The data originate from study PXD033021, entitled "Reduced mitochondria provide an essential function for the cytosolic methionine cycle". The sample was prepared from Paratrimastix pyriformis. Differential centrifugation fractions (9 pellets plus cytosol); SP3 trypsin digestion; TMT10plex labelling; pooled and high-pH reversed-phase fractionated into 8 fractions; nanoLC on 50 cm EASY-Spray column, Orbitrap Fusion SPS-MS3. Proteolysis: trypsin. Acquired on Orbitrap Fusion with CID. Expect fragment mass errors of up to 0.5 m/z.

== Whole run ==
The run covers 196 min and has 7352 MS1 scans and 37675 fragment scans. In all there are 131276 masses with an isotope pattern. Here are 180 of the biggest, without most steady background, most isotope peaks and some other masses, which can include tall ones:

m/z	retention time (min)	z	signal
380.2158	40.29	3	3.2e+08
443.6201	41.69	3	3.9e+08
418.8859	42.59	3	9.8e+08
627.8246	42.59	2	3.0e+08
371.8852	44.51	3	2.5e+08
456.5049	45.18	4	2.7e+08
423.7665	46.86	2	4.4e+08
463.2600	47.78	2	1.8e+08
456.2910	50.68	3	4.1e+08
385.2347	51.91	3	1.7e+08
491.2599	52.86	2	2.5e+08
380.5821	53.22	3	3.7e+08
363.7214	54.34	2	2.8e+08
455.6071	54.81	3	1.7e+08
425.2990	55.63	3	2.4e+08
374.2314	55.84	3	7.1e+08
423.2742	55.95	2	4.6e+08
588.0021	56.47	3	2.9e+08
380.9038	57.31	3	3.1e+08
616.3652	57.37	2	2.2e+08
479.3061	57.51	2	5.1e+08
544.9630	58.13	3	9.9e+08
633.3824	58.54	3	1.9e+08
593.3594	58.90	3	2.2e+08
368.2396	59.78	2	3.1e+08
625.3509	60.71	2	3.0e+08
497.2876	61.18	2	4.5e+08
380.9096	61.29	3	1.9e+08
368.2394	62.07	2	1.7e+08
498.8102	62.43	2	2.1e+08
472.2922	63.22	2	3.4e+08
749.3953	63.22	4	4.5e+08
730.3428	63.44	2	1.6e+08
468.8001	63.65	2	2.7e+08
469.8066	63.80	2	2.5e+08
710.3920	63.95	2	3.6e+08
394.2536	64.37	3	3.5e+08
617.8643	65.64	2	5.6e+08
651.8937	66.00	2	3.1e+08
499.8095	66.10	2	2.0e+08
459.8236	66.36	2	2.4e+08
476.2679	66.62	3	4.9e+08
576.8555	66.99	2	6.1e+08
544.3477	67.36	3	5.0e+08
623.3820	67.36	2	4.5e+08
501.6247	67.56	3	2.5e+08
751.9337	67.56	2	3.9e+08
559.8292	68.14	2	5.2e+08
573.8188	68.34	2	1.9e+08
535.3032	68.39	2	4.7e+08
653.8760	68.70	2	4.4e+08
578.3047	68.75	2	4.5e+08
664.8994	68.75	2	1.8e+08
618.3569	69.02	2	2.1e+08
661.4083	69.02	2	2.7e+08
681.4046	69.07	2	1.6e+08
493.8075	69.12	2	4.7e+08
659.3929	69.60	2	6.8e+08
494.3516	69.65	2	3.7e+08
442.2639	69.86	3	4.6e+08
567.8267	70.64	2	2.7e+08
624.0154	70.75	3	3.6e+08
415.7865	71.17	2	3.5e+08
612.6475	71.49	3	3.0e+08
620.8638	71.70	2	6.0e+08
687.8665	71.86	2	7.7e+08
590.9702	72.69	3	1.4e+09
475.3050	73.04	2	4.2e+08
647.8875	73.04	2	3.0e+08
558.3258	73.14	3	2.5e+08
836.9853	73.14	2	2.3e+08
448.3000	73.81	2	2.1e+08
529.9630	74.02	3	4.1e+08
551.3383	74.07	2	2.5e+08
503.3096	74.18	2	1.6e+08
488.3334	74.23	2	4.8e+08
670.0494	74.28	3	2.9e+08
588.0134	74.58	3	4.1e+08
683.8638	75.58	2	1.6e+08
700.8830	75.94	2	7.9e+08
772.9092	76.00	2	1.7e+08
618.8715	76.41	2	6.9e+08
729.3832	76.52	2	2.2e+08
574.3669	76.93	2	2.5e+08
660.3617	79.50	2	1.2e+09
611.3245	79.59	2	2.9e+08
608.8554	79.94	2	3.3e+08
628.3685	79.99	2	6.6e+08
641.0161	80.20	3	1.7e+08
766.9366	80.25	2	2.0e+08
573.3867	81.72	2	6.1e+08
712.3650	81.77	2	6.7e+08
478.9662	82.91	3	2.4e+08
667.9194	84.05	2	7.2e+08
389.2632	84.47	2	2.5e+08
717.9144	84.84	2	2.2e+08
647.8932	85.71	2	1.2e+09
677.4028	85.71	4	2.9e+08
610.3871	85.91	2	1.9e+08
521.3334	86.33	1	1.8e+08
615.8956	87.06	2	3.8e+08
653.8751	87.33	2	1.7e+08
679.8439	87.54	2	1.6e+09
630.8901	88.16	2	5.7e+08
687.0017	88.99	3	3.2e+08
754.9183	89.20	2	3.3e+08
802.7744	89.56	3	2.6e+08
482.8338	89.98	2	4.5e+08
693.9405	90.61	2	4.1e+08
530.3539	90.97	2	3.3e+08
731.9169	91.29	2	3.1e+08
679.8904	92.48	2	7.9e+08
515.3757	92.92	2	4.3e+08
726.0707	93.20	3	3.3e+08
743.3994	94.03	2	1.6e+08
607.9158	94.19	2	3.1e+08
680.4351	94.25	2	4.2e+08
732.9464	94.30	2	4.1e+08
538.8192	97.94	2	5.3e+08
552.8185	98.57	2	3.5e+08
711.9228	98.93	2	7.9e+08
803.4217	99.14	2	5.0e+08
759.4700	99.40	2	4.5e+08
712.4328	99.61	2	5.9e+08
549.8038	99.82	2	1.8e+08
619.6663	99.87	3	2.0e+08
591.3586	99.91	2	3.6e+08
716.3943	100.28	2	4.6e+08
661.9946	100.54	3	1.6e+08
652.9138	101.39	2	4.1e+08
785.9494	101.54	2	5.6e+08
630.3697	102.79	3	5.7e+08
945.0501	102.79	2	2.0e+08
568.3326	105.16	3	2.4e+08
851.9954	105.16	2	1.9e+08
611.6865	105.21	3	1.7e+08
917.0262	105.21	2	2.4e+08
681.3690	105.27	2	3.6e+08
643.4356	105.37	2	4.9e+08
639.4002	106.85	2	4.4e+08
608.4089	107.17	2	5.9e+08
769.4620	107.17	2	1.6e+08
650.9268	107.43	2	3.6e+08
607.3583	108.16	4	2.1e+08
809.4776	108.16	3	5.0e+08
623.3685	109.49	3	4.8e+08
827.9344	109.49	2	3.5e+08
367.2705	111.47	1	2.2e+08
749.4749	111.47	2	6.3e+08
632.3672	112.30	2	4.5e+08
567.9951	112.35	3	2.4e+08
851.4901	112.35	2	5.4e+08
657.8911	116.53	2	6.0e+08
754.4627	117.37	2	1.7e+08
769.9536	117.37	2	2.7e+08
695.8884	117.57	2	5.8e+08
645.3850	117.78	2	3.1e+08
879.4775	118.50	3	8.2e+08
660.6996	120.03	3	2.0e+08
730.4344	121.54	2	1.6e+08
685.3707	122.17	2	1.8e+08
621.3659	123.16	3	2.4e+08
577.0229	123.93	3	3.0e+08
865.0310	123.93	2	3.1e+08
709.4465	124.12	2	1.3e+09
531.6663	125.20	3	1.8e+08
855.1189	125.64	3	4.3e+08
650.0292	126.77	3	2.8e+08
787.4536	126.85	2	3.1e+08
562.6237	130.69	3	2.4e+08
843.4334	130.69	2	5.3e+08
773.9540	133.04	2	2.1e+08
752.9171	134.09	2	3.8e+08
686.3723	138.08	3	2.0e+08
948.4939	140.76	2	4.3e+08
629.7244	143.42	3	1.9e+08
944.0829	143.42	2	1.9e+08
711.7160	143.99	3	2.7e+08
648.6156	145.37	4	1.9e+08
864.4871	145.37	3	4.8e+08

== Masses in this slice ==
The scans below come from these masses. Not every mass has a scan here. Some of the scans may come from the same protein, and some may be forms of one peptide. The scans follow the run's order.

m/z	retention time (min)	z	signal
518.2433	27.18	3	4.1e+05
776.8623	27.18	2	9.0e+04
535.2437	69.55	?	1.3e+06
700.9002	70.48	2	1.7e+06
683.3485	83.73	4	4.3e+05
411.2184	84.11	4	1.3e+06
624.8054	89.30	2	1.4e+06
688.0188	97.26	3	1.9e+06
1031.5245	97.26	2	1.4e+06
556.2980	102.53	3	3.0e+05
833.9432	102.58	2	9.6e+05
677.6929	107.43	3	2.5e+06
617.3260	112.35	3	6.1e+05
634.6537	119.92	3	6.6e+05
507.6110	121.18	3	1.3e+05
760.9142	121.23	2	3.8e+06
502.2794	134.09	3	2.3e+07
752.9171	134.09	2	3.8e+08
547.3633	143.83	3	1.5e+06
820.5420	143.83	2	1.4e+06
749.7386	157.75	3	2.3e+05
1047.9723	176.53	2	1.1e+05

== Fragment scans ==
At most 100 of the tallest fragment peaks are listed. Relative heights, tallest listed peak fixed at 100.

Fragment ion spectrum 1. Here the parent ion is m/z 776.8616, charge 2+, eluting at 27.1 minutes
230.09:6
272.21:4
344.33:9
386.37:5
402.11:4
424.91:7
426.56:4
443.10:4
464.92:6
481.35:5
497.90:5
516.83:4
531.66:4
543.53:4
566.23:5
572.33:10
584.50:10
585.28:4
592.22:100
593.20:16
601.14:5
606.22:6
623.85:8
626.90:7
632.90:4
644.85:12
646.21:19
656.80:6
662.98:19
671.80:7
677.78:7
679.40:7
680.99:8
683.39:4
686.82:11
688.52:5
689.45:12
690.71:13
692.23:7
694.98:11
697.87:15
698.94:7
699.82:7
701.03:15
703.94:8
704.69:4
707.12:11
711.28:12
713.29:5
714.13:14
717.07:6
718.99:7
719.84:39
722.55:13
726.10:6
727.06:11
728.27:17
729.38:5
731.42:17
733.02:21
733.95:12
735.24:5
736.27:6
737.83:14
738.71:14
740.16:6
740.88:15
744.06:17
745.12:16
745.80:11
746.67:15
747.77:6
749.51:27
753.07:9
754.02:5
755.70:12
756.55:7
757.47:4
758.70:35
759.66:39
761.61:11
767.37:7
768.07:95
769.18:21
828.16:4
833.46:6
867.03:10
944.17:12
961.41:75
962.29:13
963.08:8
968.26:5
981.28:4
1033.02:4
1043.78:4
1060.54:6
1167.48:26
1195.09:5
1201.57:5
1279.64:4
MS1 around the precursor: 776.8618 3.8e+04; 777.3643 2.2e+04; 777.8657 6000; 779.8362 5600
Peaks accounted for: 592.22: y5 | 707.12: y6 +D | 981.28: y8 +NC[Carbamidomethyl] | 1167.48: y10 +GE | 584.50: y10(2+) | 386.37: b1 +[TMT6plex]-R | 572.33: b3 +GE | 961.41: b6 +NC[Carbamidomethyl]D | 1060.54: b7 +V | 768.07: precursor-H2O(2+) | 593.20: y5+i | 962.29: b6+i
Possible peptides:
1. [TMT6plex]-RGENC[Carbamidomethyl]DVAC[Carbamidomethyl]SR [0.95]
Source protein: alpha-1,3-mannosyl-glycoprotein 2-beta-N-acetylglucosaminyltransferase (PAPYR_8739, A0ABQ8UE42)

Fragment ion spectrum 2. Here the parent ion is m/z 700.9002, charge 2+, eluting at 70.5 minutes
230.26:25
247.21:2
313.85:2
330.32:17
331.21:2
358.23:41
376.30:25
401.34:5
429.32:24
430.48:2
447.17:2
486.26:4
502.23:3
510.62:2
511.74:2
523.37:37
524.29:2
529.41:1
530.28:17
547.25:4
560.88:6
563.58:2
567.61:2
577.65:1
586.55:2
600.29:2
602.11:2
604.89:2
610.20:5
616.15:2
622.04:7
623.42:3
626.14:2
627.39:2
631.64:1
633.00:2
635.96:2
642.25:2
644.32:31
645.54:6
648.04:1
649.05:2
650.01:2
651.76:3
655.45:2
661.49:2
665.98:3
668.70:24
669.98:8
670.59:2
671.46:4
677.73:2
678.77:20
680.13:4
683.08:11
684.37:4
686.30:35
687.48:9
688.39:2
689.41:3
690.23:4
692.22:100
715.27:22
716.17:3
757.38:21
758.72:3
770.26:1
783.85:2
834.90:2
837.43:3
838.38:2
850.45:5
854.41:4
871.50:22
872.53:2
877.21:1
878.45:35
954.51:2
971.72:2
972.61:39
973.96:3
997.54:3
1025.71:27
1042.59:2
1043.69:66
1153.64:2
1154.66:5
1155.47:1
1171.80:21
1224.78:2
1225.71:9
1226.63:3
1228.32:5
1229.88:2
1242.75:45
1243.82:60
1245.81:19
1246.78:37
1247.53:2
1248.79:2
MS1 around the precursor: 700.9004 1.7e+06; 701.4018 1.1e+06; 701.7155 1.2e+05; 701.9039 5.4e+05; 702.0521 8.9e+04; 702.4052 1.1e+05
Peaks accounted for: 376.30: y1 +K[TMT6plex] | 523.37: y2 +F | 686.30: y3 +Y | 757.38: y4 +A | 871.50: y5 +N | 972.61: y6 +T | 1043.69: y7 +A | 358.23: b1 +[TMT6plex]-Q | 429.32: b2 +A | 530.28: b3 +T | 644.32: b4 +N | 715.27: b5 +A | 878.45: b6 +Y | 854.41: y5-NH3 | 954.51: y6-H2O | 330.32: a1 | 401.34: a2 | 850.45: a6 | 997.54: a7 | 1025.71: b7 or y7-H2O | 692.22: precursor-H2O(2+) | 430.48: b2+i | 524.29: y2+i | 687.48: y3+i | 716.17: b5+i | 872.53: y5+i
Possible peptides:
1. [TMT6plex]-QATNAYFK[TMT6plex] [0.99]
Source protein: G-protein-coupled receptor family protein (PAPYR_76, A0ABQ8UYM0)

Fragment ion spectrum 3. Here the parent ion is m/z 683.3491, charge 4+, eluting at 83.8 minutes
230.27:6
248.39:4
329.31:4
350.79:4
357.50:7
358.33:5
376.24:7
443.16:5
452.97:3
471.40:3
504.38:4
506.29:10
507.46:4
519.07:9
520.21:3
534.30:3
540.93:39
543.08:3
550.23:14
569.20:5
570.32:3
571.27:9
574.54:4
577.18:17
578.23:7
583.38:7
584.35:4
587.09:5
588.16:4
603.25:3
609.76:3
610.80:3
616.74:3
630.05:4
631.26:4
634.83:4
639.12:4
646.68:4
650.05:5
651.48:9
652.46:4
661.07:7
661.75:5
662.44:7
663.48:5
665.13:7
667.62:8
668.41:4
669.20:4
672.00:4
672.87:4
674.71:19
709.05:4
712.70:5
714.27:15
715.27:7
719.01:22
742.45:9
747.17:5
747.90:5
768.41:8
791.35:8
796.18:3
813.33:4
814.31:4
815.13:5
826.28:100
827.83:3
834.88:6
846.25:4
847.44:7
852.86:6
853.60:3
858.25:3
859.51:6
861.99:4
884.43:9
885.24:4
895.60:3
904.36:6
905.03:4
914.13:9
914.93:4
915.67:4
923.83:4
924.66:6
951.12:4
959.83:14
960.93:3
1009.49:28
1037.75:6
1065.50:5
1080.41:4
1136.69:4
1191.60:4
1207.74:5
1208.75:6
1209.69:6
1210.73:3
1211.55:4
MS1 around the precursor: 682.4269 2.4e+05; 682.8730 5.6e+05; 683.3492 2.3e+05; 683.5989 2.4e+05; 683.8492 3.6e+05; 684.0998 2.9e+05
Peaks accounted for: 506.29: y4 | 577.18: y5 +A | 714.27: y6 +H | 813.33: y7 +V | 884.43: y8 +A | 540.93: y10(2+) +PV | 914.13: y14(2+) | 791.35: b5 | 904.36: b6 +L | 826.28: b10(2+) | 959.83: b13(2+) +PVA | 1009.49: b14(2+) +V | 719.01: b15(3+) +H | 742.45: b16(3+) +A | 507.46: y4+i | 578.23: y5+i | 715.27: y6+i | 885.24: y8+i
Possible peptides:
1. [TMT6plex]-AGC[Carbamidomethyl]C[Carbamidomethyl]LLC[Carbamidomethyl]NK[TMT6plex]DPVAVHAAMER [0.99]
Source protein: Uncharacterized protein (PAPYR_515, A0ABQ8UVU6)

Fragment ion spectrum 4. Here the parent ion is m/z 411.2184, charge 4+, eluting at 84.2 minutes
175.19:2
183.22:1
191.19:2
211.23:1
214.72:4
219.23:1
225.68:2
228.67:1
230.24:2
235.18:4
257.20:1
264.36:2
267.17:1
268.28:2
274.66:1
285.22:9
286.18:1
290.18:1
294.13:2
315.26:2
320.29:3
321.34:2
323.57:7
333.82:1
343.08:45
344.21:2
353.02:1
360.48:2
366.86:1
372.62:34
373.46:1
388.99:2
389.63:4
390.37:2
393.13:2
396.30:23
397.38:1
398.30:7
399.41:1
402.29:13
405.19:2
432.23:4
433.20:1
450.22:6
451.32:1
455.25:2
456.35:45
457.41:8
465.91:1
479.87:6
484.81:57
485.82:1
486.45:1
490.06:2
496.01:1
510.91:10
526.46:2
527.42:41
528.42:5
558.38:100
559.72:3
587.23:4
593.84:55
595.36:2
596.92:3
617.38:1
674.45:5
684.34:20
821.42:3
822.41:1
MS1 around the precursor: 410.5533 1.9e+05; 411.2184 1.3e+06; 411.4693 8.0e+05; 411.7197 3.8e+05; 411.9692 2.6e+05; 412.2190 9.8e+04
Peaks accounted for: 450.22: y3 +C[Carbamidomethyl]DR | 587.23: y4 +H | 684.34: y5 +P | 343.08: y5(2+) | 484.81: y7(2+) +FH | 558.38: y8(2+) +F | 372.62: y8(3+) | 593.84: y9(2+) +A | 396.30: y9(3+) | 456.35: b2 +[TMT6plex]-II | 527.42: b3 +A | 674.45: b4 +F | 479.87: b6(2+) +FH | 596.92: b8(2+) +PH | 432.23: y3-H2O | 285.22: y4-H2O(2+) | 315.26: a1 | 402.29: b5-H2O(2+) or y6-H2O(2+) | 433.20: y3-H2O+i | 451.32: y3+i | 457.41: b2+i
Possible peptides:
1. [TMT6plex]-IIAFFHPHC[Carbamidomethyl]DR [0.99]
Source protein: GDP-Man:Man(3)GlcNAc(2)-PP-Dol alpha-1,2-mannosyltransferase (PAPYR_5396, A0ABQ8UI24)

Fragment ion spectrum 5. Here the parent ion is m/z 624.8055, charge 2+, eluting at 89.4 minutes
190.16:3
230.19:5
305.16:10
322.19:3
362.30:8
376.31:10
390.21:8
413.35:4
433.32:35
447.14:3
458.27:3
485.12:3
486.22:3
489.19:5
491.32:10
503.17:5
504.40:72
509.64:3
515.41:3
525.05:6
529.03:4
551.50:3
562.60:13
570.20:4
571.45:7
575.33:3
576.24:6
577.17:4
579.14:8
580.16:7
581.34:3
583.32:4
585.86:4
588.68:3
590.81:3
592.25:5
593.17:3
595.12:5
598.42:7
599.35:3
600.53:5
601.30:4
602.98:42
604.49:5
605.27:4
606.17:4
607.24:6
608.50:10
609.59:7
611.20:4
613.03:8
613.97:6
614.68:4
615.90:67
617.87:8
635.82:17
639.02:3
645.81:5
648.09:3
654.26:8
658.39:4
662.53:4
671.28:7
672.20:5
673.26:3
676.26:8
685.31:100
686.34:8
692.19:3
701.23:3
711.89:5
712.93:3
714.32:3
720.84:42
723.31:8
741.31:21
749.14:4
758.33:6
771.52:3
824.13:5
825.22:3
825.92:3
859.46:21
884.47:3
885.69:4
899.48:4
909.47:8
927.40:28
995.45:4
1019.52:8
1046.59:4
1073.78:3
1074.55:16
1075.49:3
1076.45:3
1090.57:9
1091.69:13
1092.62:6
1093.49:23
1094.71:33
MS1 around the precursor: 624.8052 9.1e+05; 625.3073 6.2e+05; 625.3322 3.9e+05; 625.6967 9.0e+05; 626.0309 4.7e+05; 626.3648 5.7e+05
Peaks accounted for: 322.19: y2 +FR | 758.33: y5 +YSW | 859.46: y6 +T | 390.21: b1 +[TMT6plex]-C[Carbamidomethyl] | 491.32: b2 +T | 654.26: b3 +Y | 927.40: b5 +SW | 1074.55: b6 +F | 305.16: y2-NH3 | 723.31: b4-H2O | 909.47: b5-H2O | 362.30: a1 | 741.31: b4 or y5-NH3 | 615.90: precursor-H2O(2+) | 1075.49: b6+i
Possible peptides:
1. [TMT6plex]-C[Carbamidomethyl]TYSWFR [0.99]
Source protein: Protein ARV (PAPYR_5407, A0ABQ8UI20)

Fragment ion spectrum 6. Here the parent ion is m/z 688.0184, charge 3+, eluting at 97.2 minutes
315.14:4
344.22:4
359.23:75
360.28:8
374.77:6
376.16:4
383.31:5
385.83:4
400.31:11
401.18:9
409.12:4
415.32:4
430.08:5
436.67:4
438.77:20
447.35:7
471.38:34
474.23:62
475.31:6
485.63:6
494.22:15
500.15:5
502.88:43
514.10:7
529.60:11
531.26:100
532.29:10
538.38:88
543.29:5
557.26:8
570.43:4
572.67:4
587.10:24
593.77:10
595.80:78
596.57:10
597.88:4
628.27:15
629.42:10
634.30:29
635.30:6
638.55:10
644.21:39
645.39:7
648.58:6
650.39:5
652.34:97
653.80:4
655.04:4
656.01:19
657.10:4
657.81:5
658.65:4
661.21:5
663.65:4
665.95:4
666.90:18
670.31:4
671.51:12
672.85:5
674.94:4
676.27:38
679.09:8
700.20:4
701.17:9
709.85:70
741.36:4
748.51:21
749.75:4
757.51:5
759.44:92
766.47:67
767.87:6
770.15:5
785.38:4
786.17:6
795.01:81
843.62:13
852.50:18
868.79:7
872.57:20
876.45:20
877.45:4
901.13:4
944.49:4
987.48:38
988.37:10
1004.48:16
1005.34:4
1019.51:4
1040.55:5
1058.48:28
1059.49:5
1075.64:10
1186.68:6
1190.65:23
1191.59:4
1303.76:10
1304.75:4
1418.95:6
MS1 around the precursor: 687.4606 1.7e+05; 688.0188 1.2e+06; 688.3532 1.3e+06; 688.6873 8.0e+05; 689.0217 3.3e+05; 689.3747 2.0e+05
Peaks accounted for: 359.23: y3 +PSR | 474.23: y4 +D | 531.26: y5 +G | 644.21: y6 +L | 759.44: y7 +D | 872.57: y8 +I | 436.67: y8(2+) | 987.48: y9 +D | 494.22: y9(2+) | 1058.48: y10 +A | 1186.68: y11 +Q | 593.77: y11(2+) | 657.81: y12(2+) +Q | 400.31: b2 +[TMT6plex]-GI | 471.38: b3 +A | 634.30: b4 +Y | 748.51: b5 +N | 876.45: b6 +Q | 438.77: b6(2+) | 1004.48: b7 +Q | 502.88: b7(2+) | 1075.64: b8 +A | 538.38: b8(2+) | 1190.65: b9 +D | 595.80: b9(2+) | 1303.76: b10 +I | 652.34: b10(2+) | 709.85: b11(2+) +D | 766.47: b12(2+) +L | 795.01: b13(2+) +G | 852.50: b14(2+) +D | 901.13: b15(2+) +P | 944.49: b16(2+) +S | 741.36: y7-H2O | 1040.55: y10-H2O | 587.10: b9-H2O(2+) | 843.62: b14-H2O(2+) | 529.60: y10(2+) or b8-H2O(2+) | 360.28: y3+i | 475.31: y4+i | 532.29: y5+i | 635.30: b4+i | 645.39: y6+i | 877.45: b6+i | 988.37: y9+i | 1005.34: b7+i | 1059.49: y10+i | 1191.59: b9+i | 1304.75: b10+i
Possible peptides:
1. [TMT6plex]-GIAYNQQADIDLGDPSR [0.99]
Source protein: alpha-1,3-mannosyl-glycoprotein 2-beta-N-acetylglucosaminyltransferase (PAPYR_8739, A0ABQ8UE42)

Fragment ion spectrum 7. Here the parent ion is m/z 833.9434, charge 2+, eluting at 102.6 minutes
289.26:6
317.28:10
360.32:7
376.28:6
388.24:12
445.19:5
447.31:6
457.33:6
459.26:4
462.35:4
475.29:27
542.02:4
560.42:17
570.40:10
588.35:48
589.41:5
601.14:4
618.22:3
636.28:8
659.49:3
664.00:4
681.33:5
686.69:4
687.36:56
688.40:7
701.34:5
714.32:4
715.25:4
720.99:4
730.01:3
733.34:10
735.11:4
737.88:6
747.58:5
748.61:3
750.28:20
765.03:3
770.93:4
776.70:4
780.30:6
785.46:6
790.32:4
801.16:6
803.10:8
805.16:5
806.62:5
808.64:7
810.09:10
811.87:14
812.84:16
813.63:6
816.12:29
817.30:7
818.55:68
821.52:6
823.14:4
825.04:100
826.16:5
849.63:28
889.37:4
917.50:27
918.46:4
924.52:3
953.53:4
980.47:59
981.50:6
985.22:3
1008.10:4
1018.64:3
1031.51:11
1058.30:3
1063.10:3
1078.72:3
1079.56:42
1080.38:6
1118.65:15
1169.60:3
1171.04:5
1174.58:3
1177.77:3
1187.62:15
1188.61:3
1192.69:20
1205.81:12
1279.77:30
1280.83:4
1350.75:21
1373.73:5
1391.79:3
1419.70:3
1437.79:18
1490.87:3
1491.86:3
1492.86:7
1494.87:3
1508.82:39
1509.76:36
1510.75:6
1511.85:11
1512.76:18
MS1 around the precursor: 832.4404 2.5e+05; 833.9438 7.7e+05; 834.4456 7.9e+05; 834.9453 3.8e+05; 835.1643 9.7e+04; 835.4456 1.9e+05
Peaks accounted for: 462.35: y3 +WTR | 636.28: y5 +SS | 750.28: y6 +N | 849.63: y7 +V | 980.47: y8 +M | 1079.56: y9 +V | 1192.69: y10 +L | 1279.77: y11 +S | 1350.75: y12 +A | 317.28: b1 +[TMT6plex]-S | 388.24: b2 +A | 475.29: b3 +S | 588.35: b4 +L | 687.36: b5 +V | 818.55: b6 +M | 917.50: b7 +V | 1031.51: b8 +N | 1118.65: b9 +S | 1205.81: b10 +S | 1391.79: b11 +W | 1492.86: b12 +T | 733.34: y6-NH3 | 1174.58: y10-H2O | 457.33: b3-H2O | 570.40: b4-H2O | 1187.62: b10-H2O | 1373.73: b11-H2O | 289.26: a1 | 360.32: a2 | 447.31: a3 | 560.42: a4 | 659.49: a5 | 825.04: precursor-H2O(2+) | 589.41: b4+i | 688.40: b5+i | 918.46: b7+i | 981.50: y8+i | 1080.38: y9+i | 1280.83: y11+i
Possible peptides:
1. [TMT6plex]-SASLVMVNSSWTR [0.99]
Source protein: GDP-Man:Man(3)GlcNAc(2)-PP-Dol alpha-1,2-mannosyltransferase (PAPYR_5396, A0ABQ8UI24)

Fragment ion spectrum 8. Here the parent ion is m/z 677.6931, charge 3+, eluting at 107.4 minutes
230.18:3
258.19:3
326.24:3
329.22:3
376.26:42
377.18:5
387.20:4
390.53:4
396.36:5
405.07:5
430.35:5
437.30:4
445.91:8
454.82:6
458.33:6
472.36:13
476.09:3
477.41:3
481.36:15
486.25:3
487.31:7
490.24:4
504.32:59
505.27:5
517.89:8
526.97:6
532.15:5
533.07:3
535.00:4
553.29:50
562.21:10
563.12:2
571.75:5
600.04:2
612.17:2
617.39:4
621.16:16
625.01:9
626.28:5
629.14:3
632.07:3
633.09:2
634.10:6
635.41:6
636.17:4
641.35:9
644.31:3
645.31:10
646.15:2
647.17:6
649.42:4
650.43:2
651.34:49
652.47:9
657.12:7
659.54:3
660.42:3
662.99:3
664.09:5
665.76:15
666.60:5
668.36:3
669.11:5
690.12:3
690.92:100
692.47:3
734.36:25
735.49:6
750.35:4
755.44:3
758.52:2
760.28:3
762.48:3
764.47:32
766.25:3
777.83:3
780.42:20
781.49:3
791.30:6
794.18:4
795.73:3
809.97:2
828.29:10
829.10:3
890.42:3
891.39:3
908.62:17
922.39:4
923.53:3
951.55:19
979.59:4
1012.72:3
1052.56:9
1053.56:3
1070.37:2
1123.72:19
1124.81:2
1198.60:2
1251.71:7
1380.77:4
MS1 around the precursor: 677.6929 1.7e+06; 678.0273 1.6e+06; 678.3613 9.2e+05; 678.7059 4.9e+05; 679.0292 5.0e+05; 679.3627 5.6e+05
Peaks accounted for: 376.26: y1 +K[TMT6plex] | 504.32: y2 +Q | 651.34: y3 +F | 780.42: y4 +E | 908.62: y5 +Q | 979.59: y6 +A | 490.24: y6(2+) | 649.42: y9(2+) +GC[Carbamidomethyl]T | 458.33: b2 +[TMT6plex]-DI | 734.36: b4 +YI | 791.30: b5 +G | 951.55: b6 +C[Carbamidomethyl] | 1052.56: b7 +T | 1123.72: b8 +A | 562.21: b8(2+) | 1251.71: b9 +Q | 1380.77: b10 +E | 690.92: b10(2+) | 764.47: b11(2+) +F | 828.29: b12(2+) +Q | 481.36: y6-H2O(2+) | 553.29: b8-H2O(2+) | 430.35: a2 | 621.16: y8(2+) or b3 | 377.18: y1+i | 505.27: y2+i | 652.47: y3+i | 735.49: b4+i | 781.49: y4+i | 1053.56: b7+i | 1124.81: b8+i
Possible peptides:
1. [TMT6plex]-DIYIGC[Carbamidomethyl]TAQEFQK[TMT6plex] [0.99]
Source protein: B30.2/SPRY domain-containing protein (PAPYR_5405, A0ABQ8UJ90)

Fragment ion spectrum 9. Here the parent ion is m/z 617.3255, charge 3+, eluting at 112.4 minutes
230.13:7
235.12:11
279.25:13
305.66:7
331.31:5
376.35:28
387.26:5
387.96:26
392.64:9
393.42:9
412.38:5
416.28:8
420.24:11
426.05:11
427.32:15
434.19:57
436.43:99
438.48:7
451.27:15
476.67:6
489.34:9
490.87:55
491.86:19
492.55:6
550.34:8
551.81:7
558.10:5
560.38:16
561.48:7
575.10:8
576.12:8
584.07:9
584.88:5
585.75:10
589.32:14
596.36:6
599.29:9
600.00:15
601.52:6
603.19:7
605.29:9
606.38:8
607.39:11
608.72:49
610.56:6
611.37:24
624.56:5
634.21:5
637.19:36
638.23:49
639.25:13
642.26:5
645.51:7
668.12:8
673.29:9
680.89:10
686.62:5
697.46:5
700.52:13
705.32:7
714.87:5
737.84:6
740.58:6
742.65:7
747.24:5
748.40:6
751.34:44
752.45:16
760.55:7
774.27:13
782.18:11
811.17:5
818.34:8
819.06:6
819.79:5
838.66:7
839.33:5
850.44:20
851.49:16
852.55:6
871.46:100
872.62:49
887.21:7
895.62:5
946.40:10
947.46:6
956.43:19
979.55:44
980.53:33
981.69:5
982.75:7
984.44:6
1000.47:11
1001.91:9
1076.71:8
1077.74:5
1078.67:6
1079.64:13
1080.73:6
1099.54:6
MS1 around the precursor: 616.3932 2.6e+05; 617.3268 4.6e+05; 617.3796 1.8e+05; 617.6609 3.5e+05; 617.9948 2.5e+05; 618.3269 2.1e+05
Peaks accounted for: 451.27: y3 +YIR | 637.19: y4 +W | 774.27: y5 +H | 871.46: y6 +P | 436.43: y6(2+) | 1000.47: y7 +E | 1099.54: y8 +V | 550.34: y8(2+) | 331.31: b1 +[TMT6plex]-T | 638.23: b3 +C[Carbamidomethyl]F | 751.34: b4 +L | 850.44: b5 +V | 979.55: b6 +E | 607.39: b8(2+) +PH | 700.52: b9(2+) +W | 782.18: b10(2+) +Y | 434.19: y3-NH3 | 611.37: precursor-H2O(3+) | 639.25: b3+i | 752.45: b4+i | 872.62: y6+i | 980.53: b6+i
Possible peptides:
1. [TMT6plex]-TC[Carbamidomethyl]FLVEPHWYIR [0.99]
Source protein: GDP-Man:Man(3)GlcNAc(2)-PP-Dol alpha-1,2-mannosyltransferase (PAPYR_5396, A0ABQ8UI24)

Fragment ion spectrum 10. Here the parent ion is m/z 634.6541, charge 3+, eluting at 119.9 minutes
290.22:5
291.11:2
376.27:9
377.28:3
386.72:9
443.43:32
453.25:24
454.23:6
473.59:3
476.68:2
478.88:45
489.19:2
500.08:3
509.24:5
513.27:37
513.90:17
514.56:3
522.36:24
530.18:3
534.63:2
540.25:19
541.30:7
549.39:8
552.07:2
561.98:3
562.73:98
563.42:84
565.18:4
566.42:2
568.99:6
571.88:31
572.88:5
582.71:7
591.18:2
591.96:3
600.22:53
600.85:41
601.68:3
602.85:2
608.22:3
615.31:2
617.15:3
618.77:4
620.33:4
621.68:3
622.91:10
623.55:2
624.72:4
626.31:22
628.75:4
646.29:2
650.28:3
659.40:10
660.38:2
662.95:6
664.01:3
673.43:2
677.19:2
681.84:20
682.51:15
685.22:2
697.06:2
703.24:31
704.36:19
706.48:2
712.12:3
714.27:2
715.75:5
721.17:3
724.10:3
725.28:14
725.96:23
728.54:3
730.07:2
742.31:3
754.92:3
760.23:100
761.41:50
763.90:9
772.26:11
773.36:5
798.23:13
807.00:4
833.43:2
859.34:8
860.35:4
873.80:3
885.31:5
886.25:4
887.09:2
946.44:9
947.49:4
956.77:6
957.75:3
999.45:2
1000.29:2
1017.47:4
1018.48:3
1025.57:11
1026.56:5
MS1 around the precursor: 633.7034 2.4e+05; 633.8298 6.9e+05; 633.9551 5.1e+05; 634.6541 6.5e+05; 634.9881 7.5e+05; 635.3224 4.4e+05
Peaks accounted for: 290.22: y2 +DR | 453.25: y3 +Y | 540.25: y4 +S | 703.24: y5 +Y | 760.23: y6 +G | 859.34: y7 +V | 946.44: y8 +S | 1017.47: y9 +A | 530.18: b3 +[TMT6plex]-DAN | 659.40: b4 +E | 772.26: b5 +L | 386.72: b5(2+) | 443.43: b6(2+) +L | 478.88: b7(2+) +A | 522.36: b8(2+) +S | 571.88: b9(2+) +V | 600.22: b10(2+) +G | 681.84: b11(2+) +Y | 725.28: b12(2+) +S | 1025.57: b8-H2O | 562.73: b9-H2O(2+) | 513.27: b8-H2O(2+) or b3-NH3 | 454.23: y3+i | 541.30: y4+i | 660.38: b4+i | 704.36: y5+i | 761.41: y6+i | 773.36: b5+i | 860.35: y7+i | 947.49: y8+i | 1018.48: y9+i | 1026.56: b8-H2O+i
Possible peptides:
1. [TMT6plex]-DANELLASVGYSYDR [0.99]
Source protein: B30.2/SPRY domain-containing protein (PAPYR_5405, A0ABQ8UJ90)

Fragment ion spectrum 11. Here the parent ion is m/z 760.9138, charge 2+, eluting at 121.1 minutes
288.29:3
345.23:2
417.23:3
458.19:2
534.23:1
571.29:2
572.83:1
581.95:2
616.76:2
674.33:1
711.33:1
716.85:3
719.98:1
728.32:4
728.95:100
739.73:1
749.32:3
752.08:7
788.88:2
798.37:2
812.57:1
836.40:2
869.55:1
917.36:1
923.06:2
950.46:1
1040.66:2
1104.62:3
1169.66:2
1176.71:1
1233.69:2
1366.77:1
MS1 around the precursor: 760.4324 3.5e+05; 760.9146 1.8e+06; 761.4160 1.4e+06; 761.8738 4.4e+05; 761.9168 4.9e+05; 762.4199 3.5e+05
Peaks accounted for: 288.29: y2 +IR | 417.23: y3 +E | 345.23: b1 +[TMT6plex]-D | 571.29: b3 +II | 1104.62: b8 | 1233.69: b9 +E | 728.32: y6-H2O | 752.08: precursor-H2O(2+)
Possible peptides:
1. [TMT6plex]-DIIGM[Oxidation]TLDEIR [0.98]
Source protein: Protein ARV (PAPYR_5407, A0ABQ8UI20)

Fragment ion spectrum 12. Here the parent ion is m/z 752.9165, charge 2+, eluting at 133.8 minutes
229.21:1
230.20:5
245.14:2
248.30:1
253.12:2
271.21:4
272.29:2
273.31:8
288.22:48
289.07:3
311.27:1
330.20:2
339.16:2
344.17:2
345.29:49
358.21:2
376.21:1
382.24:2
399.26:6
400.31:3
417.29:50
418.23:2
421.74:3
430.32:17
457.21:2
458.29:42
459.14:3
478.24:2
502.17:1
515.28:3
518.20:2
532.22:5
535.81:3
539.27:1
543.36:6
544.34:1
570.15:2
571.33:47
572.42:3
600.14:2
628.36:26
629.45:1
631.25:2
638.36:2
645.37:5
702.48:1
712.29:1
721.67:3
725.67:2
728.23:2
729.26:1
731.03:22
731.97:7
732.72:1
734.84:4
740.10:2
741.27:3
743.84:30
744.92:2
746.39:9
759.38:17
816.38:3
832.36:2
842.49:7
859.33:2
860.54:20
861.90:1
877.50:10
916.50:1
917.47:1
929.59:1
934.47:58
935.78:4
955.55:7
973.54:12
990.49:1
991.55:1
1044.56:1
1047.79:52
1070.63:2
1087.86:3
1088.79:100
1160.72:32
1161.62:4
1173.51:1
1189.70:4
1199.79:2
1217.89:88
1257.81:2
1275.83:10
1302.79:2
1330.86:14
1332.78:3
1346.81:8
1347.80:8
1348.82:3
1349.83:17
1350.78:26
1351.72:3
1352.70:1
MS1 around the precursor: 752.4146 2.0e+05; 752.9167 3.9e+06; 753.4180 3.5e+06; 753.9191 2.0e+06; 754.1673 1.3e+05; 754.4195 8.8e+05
Against scan 11, the neutral mass is about 15.99 Da lighter. The peaks in common include that scan's b1, b3, y2 and y3. Moved by the same mass: scan 11's b8 to 1088.79, b9 to 1217.89.
Peaks accounted for: 288.22: y2 +IR | 417.29: y3 +E | 532.22: y4 +D | 645.37: y5 +L | 746.39: y6 +T | 877.50: y7 +M | 934.47: y8 +G | 1047.79: y9 +I | 1160.72: y10 +I | 345.29: b1 +[TMT6plex]-D | 458.29: b2 +I | 571.33: b3 +I | 628.36: b4 +G | 759.38: b5 +M | 860.54: b6 +T | 973.54: b7 +L | 1088.79: b8 +D | 1217.89: b9 +E | 1330.86: b10 +I | 271.21: y2-NH3 | 399.26: y3-H2O | 842.49: b6-H2O | 955.55: b7-H2O | 1070.63: b8-H2O | 1199.79: b9-H2O | 430.32: a2 | 543.36: a3 | 1189.70: a9 | 743.84: precursor-H2O(2+) | 418.23: y3+i | 459.14: b2+i | 572.42: b3+i | 629.45: b4+i | 1161.62: y10+i
Possible peptides:
1. [TMT6plex]-DIIGMTLDEIR [0.99]
Source protein: Protein ARV (PAPYR_5407, A0ABQ8UI20)

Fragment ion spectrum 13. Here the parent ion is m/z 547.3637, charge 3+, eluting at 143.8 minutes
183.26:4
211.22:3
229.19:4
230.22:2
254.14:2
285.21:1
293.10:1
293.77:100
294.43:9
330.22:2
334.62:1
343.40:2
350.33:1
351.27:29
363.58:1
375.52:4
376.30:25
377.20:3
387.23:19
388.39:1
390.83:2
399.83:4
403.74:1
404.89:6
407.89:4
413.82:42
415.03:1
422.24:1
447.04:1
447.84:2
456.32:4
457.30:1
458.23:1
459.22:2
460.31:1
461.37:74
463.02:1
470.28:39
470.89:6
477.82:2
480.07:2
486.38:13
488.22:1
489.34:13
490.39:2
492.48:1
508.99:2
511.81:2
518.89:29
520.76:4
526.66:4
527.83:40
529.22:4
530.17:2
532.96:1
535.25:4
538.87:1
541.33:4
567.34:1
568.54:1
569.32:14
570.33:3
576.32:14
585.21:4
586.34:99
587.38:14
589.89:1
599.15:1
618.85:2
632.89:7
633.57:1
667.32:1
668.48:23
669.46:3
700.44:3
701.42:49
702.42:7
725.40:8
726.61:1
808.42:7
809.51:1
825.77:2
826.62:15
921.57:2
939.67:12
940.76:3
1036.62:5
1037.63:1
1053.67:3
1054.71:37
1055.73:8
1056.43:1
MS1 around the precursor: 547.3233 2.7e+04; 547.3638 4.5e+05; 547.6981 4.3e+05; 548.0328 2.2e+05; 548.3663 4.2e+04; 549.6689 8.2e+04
Peaks accounted for: 376.30: y1 +K[TMT6plex] | 489.34: y2 +I | 586.34: y3 +P | 293.77: y3(2+) | 701.42: y4 +D | 351.27: y4(2+) | 407.89: y5(2+) +L | 456.32: b2 +[TMT6plex]-LI | 569.32: b3 +L | 668.48: b4 +V | 725.40: b5 +G | 826.62: b6 +T | 413.82: b6(2+) | 939.67: b7 +L | 470.28: b7(2+) | 1054.71: b8 +D | 527.83: b8(2+) | 576.32: b9(2+) +P | 632.89: b10(2+) +I | 1053.67: y8-H2O | 404.89: b6-H2O(2+) | 921.57: b7-H2O | 461.37: b7-H2O(2+) | 1036.62: b8-H2O | 518.89: b8-H2O(2+) | 377.20: y1+i | 457.30: b2+i | 490.39: y2+i | 570.33: b3+i | 587.38: y3+i | 669.46: b4+i | 702.42: y4+i | 940.76: b7+i | 1037.63: b8-H2O+i | 1055.73: b8+i
Possible peptides:
1. [TMT6plex]-LILVGTLDPIK[TMT6plex] [0.99]
Source protein: GDP-Man:Man(3)GlcNAc(2)-PP-Dol alpha-1,2-mannosyltransferase (PAPYR_5396, A0ABQ8UI24)

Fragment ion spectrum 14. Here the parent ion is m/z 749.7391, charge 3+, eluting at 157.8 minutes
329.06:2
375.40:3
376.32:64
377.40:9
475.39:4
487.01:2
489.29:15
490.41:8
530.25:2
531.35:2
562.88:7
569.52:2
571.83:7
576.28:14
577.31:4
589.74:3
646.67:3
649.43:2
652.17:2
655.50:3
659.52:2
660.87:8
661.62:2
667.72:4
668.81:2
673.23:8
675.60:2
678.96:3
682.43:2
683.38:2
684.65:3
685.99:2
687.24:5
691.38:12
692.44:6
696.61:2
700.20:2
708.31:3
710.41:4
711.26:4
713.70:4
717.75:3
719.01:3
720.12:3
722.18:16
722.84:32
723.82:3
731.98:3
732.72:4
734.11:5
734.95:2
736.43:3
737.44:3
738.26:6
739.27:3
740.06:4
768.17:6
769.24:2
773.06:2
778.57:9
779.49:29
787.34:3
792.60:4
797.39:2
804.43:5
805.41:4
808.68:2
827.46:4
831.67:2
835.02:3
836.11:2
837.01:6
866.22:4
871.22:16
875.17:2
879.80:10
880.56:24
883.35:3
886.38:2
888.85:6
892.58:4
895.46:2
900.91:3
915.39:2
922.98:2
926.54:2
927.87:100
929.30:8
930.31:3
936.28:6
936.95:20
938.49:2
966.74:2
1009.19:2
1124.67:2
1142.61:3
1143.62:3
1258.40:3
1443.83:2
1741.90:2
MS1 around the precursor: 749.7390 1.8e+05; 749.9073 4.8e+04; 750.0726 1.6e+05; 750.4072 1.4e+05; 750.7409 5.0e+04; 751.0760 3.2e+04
Peaks accounted for: 376.32: y1 +K[TMT6plex] | 489.29: y2 +I | 576.28: y3 +S | 691.38: y4 +D | 804.43: y5 +L | 329.06: b1 +[TMT6plex]-V | 655.50: b3 +YY | 1142.61: b7 | 571.83: b7(2+) | 1443.83: b10 +DDA | 722.84: b10(2+) | 778.57: b11(2+) +L | 879.80: b13(2+) +DS | 936.95: b14(2+) +I | 927.87: b14-H2O(2+) | 377.40: y1+i | 577.31: y3+i | 692.44: y4+i
Possible peptides:
1. [TMT6plex]-VYYLC[Carbamidomethyl]TLDDALDSIK[TMT6plex] [0.99]
Source protein: G-protein-coupled receptor family protein (PAPYR_76, A0ABQ8UYM0)

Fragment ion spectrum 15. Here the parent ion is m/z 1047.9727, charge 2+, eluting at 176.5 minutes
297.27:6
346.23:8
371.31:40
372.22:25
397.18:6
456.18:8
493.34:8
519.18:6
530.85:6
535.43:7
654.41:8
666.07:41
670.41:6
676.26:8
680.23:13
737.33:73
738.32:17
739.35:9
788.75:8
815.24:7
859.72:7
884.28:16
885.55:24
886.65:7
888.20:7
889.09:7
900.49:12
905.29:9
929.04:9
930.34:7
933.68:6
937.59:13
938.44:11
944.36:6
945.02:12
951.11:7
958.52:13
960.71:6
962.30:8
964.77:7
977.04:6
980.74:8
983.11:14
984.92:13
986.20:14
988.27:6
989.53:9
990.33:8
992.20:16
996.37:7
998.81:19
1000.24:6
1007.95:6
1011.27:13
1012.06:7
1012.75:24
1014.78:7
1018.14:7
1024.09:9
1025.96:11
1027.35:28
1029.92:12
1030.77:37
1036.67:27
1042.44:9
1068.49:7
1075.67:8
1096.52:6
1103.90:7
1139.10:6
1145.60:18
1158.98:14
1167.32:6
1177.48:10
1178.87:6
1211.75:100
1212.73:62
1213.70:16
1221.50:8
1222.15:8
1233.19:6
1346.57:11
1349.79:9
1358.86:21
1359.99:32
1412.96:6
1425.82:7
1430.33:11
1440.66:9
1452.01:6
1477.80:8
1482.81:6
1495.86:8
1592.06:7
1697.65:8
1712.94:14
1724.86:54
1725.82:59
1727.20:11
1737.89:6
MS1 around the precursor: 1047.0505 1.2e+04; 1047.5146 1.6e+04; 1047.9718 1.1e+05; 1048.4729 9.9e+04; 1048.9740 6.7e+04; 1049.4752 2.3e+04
Peaks accounted for: 371.31: y3 +PVR | 670.41: y6 +ADI | 900.49: y8 +DD | 1211.75: y11 +PTL | 1358.86: y12 +F | 680.23: y12(2+) | 519.18: b4 | 666.07: b5 +F | 737.33: b6 +A | 884.28: b7 +F | 1425.82: b12 | 1724.86: b15 +ADI | 1096.52: y10-H2O | 1177.48: b10-H2O | 738.32: b6+i | 1212.73: y11+i | 1725.82: b15+i
Possible peptides:
1. [Acetyl]-MDDDFAFPTLDDADIPVR [0.65]
Source protein: Uncharacterized protein (PAPYR_3673, A0ABQ8UM74), if the peptide is right

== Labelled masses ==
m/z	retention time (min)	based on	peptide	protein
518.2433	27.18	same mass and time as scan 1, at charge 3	[TMT6plex]-RGENC[Carbamidomethyl]DVAC[Carbamidomethyl]SR	alpha-1,3-mannosyl-glycoprotein 2-beta-N-acetylglucosaminyltransferase (A0ABQ8UE42)
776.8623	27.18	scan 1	[TMT6plex]-RGENC[Carbamidomethyl]DVAC[Carbamidomethyl]SR	alpha-1,3-mannosyl-glycoprotein 2-beta-N-acetylglucosaminyltransferase (A0ABQ8UE42)
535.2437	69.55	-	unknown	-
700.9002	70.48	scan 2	[TMT6plex]-QATNAYFK[TMT6plex]	G-protein-coupled receptor family protein (A0ABQ8UYM0)
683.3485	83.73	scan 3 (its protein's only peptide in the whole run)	[TMT6plex]-AGC[Carbamidomethyl]C[Carbamidomethyl]LLC[Carbamidomethyl]NK[TMT6plex]DPVAVHAAMER	Uncharacterized protein (A0ABQ8UVU6) (rests on one peptide)
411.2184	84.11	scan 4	[TMT6plex]-IIAFFHPHC[Carbamidomethyl]DR	GDP-Man:Man(3)GlcNAc(2)-PP-Dol alpha-1,2-mannosyltransferase (A0ABQ8UI24)
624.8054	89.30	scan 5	[TMT6plex]-C[Carbamidomethyl]TYSWFR	Protein ARV (A0ABQ8UI20)
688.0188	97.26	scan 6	[TMT6plex]-GIAYNQQADIDLGDPSR	alpha-1,3-mannosyl-glycoprotein 2-beta-N-acetylglucosaminyltransferase (A0ABQ8UE42)
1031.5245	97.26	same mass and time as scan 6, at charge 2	[TMT6plex]-GIAYNQQADIDLGDPSR	alpha-1,3-mannosyl-glycoprotein 2-beta-N-acetylglucosaminyltransferase (A0ABQ8UE42)
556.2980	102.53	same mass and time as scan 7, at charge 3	[TMT6plex]-SASLVMVNSSWTR	GDP-Man:Man(3)GlcNAc(2)-PP-Dol alpha-1,2-mannosyltransferase (A0ABQ8UI24)
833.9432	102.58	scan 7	[TMT6plex]-SASLVMVNSSWTR	GDP-Man:Man(3)GlcNAc(2)-PP-Dol alpha-1,2-mannosyltransferase (A0ABQ8UI24)
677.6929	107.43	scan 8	[TMT6plex]-DIYIGC[Carbamidomethyl]TAQEFQK[TMT6plex]	B30.2/SPRY domain-containing protein (A0ABQ8UJ90)
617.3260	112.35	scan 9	[TMT6plex]-TC[Carbamidomethyl]FLVEPHWYIR	GDP-Man:Man(3)GlcNAc(2)-PP-Dol alpha-1,2-mannosyltransferase (A0ABQ8UI24)
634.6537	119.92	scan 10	[TMT6plex]-DANELLASVGYSYDR	B30.2/SPRY domain-containing protein (A0ABQ8UJ90)
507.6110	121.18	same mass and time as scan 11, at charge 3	[TMT6plex]-DIIGM[Oxidation]TLDEIR	Protein ARV (A0ABQ8UI20)
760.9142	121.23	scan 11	[TMT6plex]-DIIGM[Oxidation]TLDEIR	Protein ARV (A0ABQ8UI20)
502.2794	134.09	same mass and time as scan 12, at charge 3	[TMT6plex]-DIIGMTLDEIR	Protein ARV (A0ABQ8UI20)
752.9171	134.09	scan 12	[TMT6plex]-DIIGMTLDEIR	Protein ARV (A0ABQ8UI20)
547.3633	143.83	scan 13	[TMT6plex]-LILVGTLDPIK[TMT6plex]	GDP-Man:Man(3)GlcNAc(2)-PP-Dol alpha-1,2-mannosyltransferase (A0ABQ8UI24)
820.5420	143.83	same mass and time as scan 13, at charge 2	[TMT6plex]-LILVGTLDPIK[TMT6plex]	GDP-Man:Man(3)GlcNAc(2)-PP-Dol alpha-1,2-mannosyltransferase (A0ABQ8UI24)
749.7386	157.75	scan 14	[TMT6plex]-VYYLC[Carbamidomethyl]TLDDALDSIK[TMT6plex]	G-protein-coupled receptor family protein (A0ABQ8UYM0)
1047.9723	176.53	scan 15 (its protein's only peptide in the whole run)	[Acetyl]-MDDDFAFPTLDDADIPVR (uncertain)	Uncharacterized protein (A0ABQ8UM74), if the peptide is right (rests on one peptide)

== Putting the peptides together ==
- Scans 1 and 6: 2 peptides of alpha-1,3-mannosyl-glycoprotein 2-beta-N-acetylglucosaminyltransferase (PAPYR_8739, A0ABQ8UE42). These scans cover residues 348-364 and 499-509 of its 588 residues.
- Scans 2 and 14: 2 peptides of G-protein-coupled receptor family protein (PAPYR_76, A0ABQ8UYM0). These scans cover residues 89-111 of its 772 residues.
- Scans 4, 7, 9 and 13: 4 peptides of GDP-Man:Man(3)GlcNAc(2)-PP-Dol alpha-1,2-mannosyltransferase (PAPYR_5396, A0ABQ8UI24). These scans cover residues 85-95, 160-171, 276-288 and 370-380 of its 562 residues.
- Scans 5, 11 and 12: 2 peptides of Protein ARV (PAPYR_5407, A0ABQ8UI20). These scans cover residues 372-378 and 447-457 of its 508 residues.
- Scans 8 and 10: 2 peptides of B30.2/SPRY domain-containing protein (PAPYR_5405, A0ABQ8UJ90). These scans cover residues 173-200 of its 331 residues.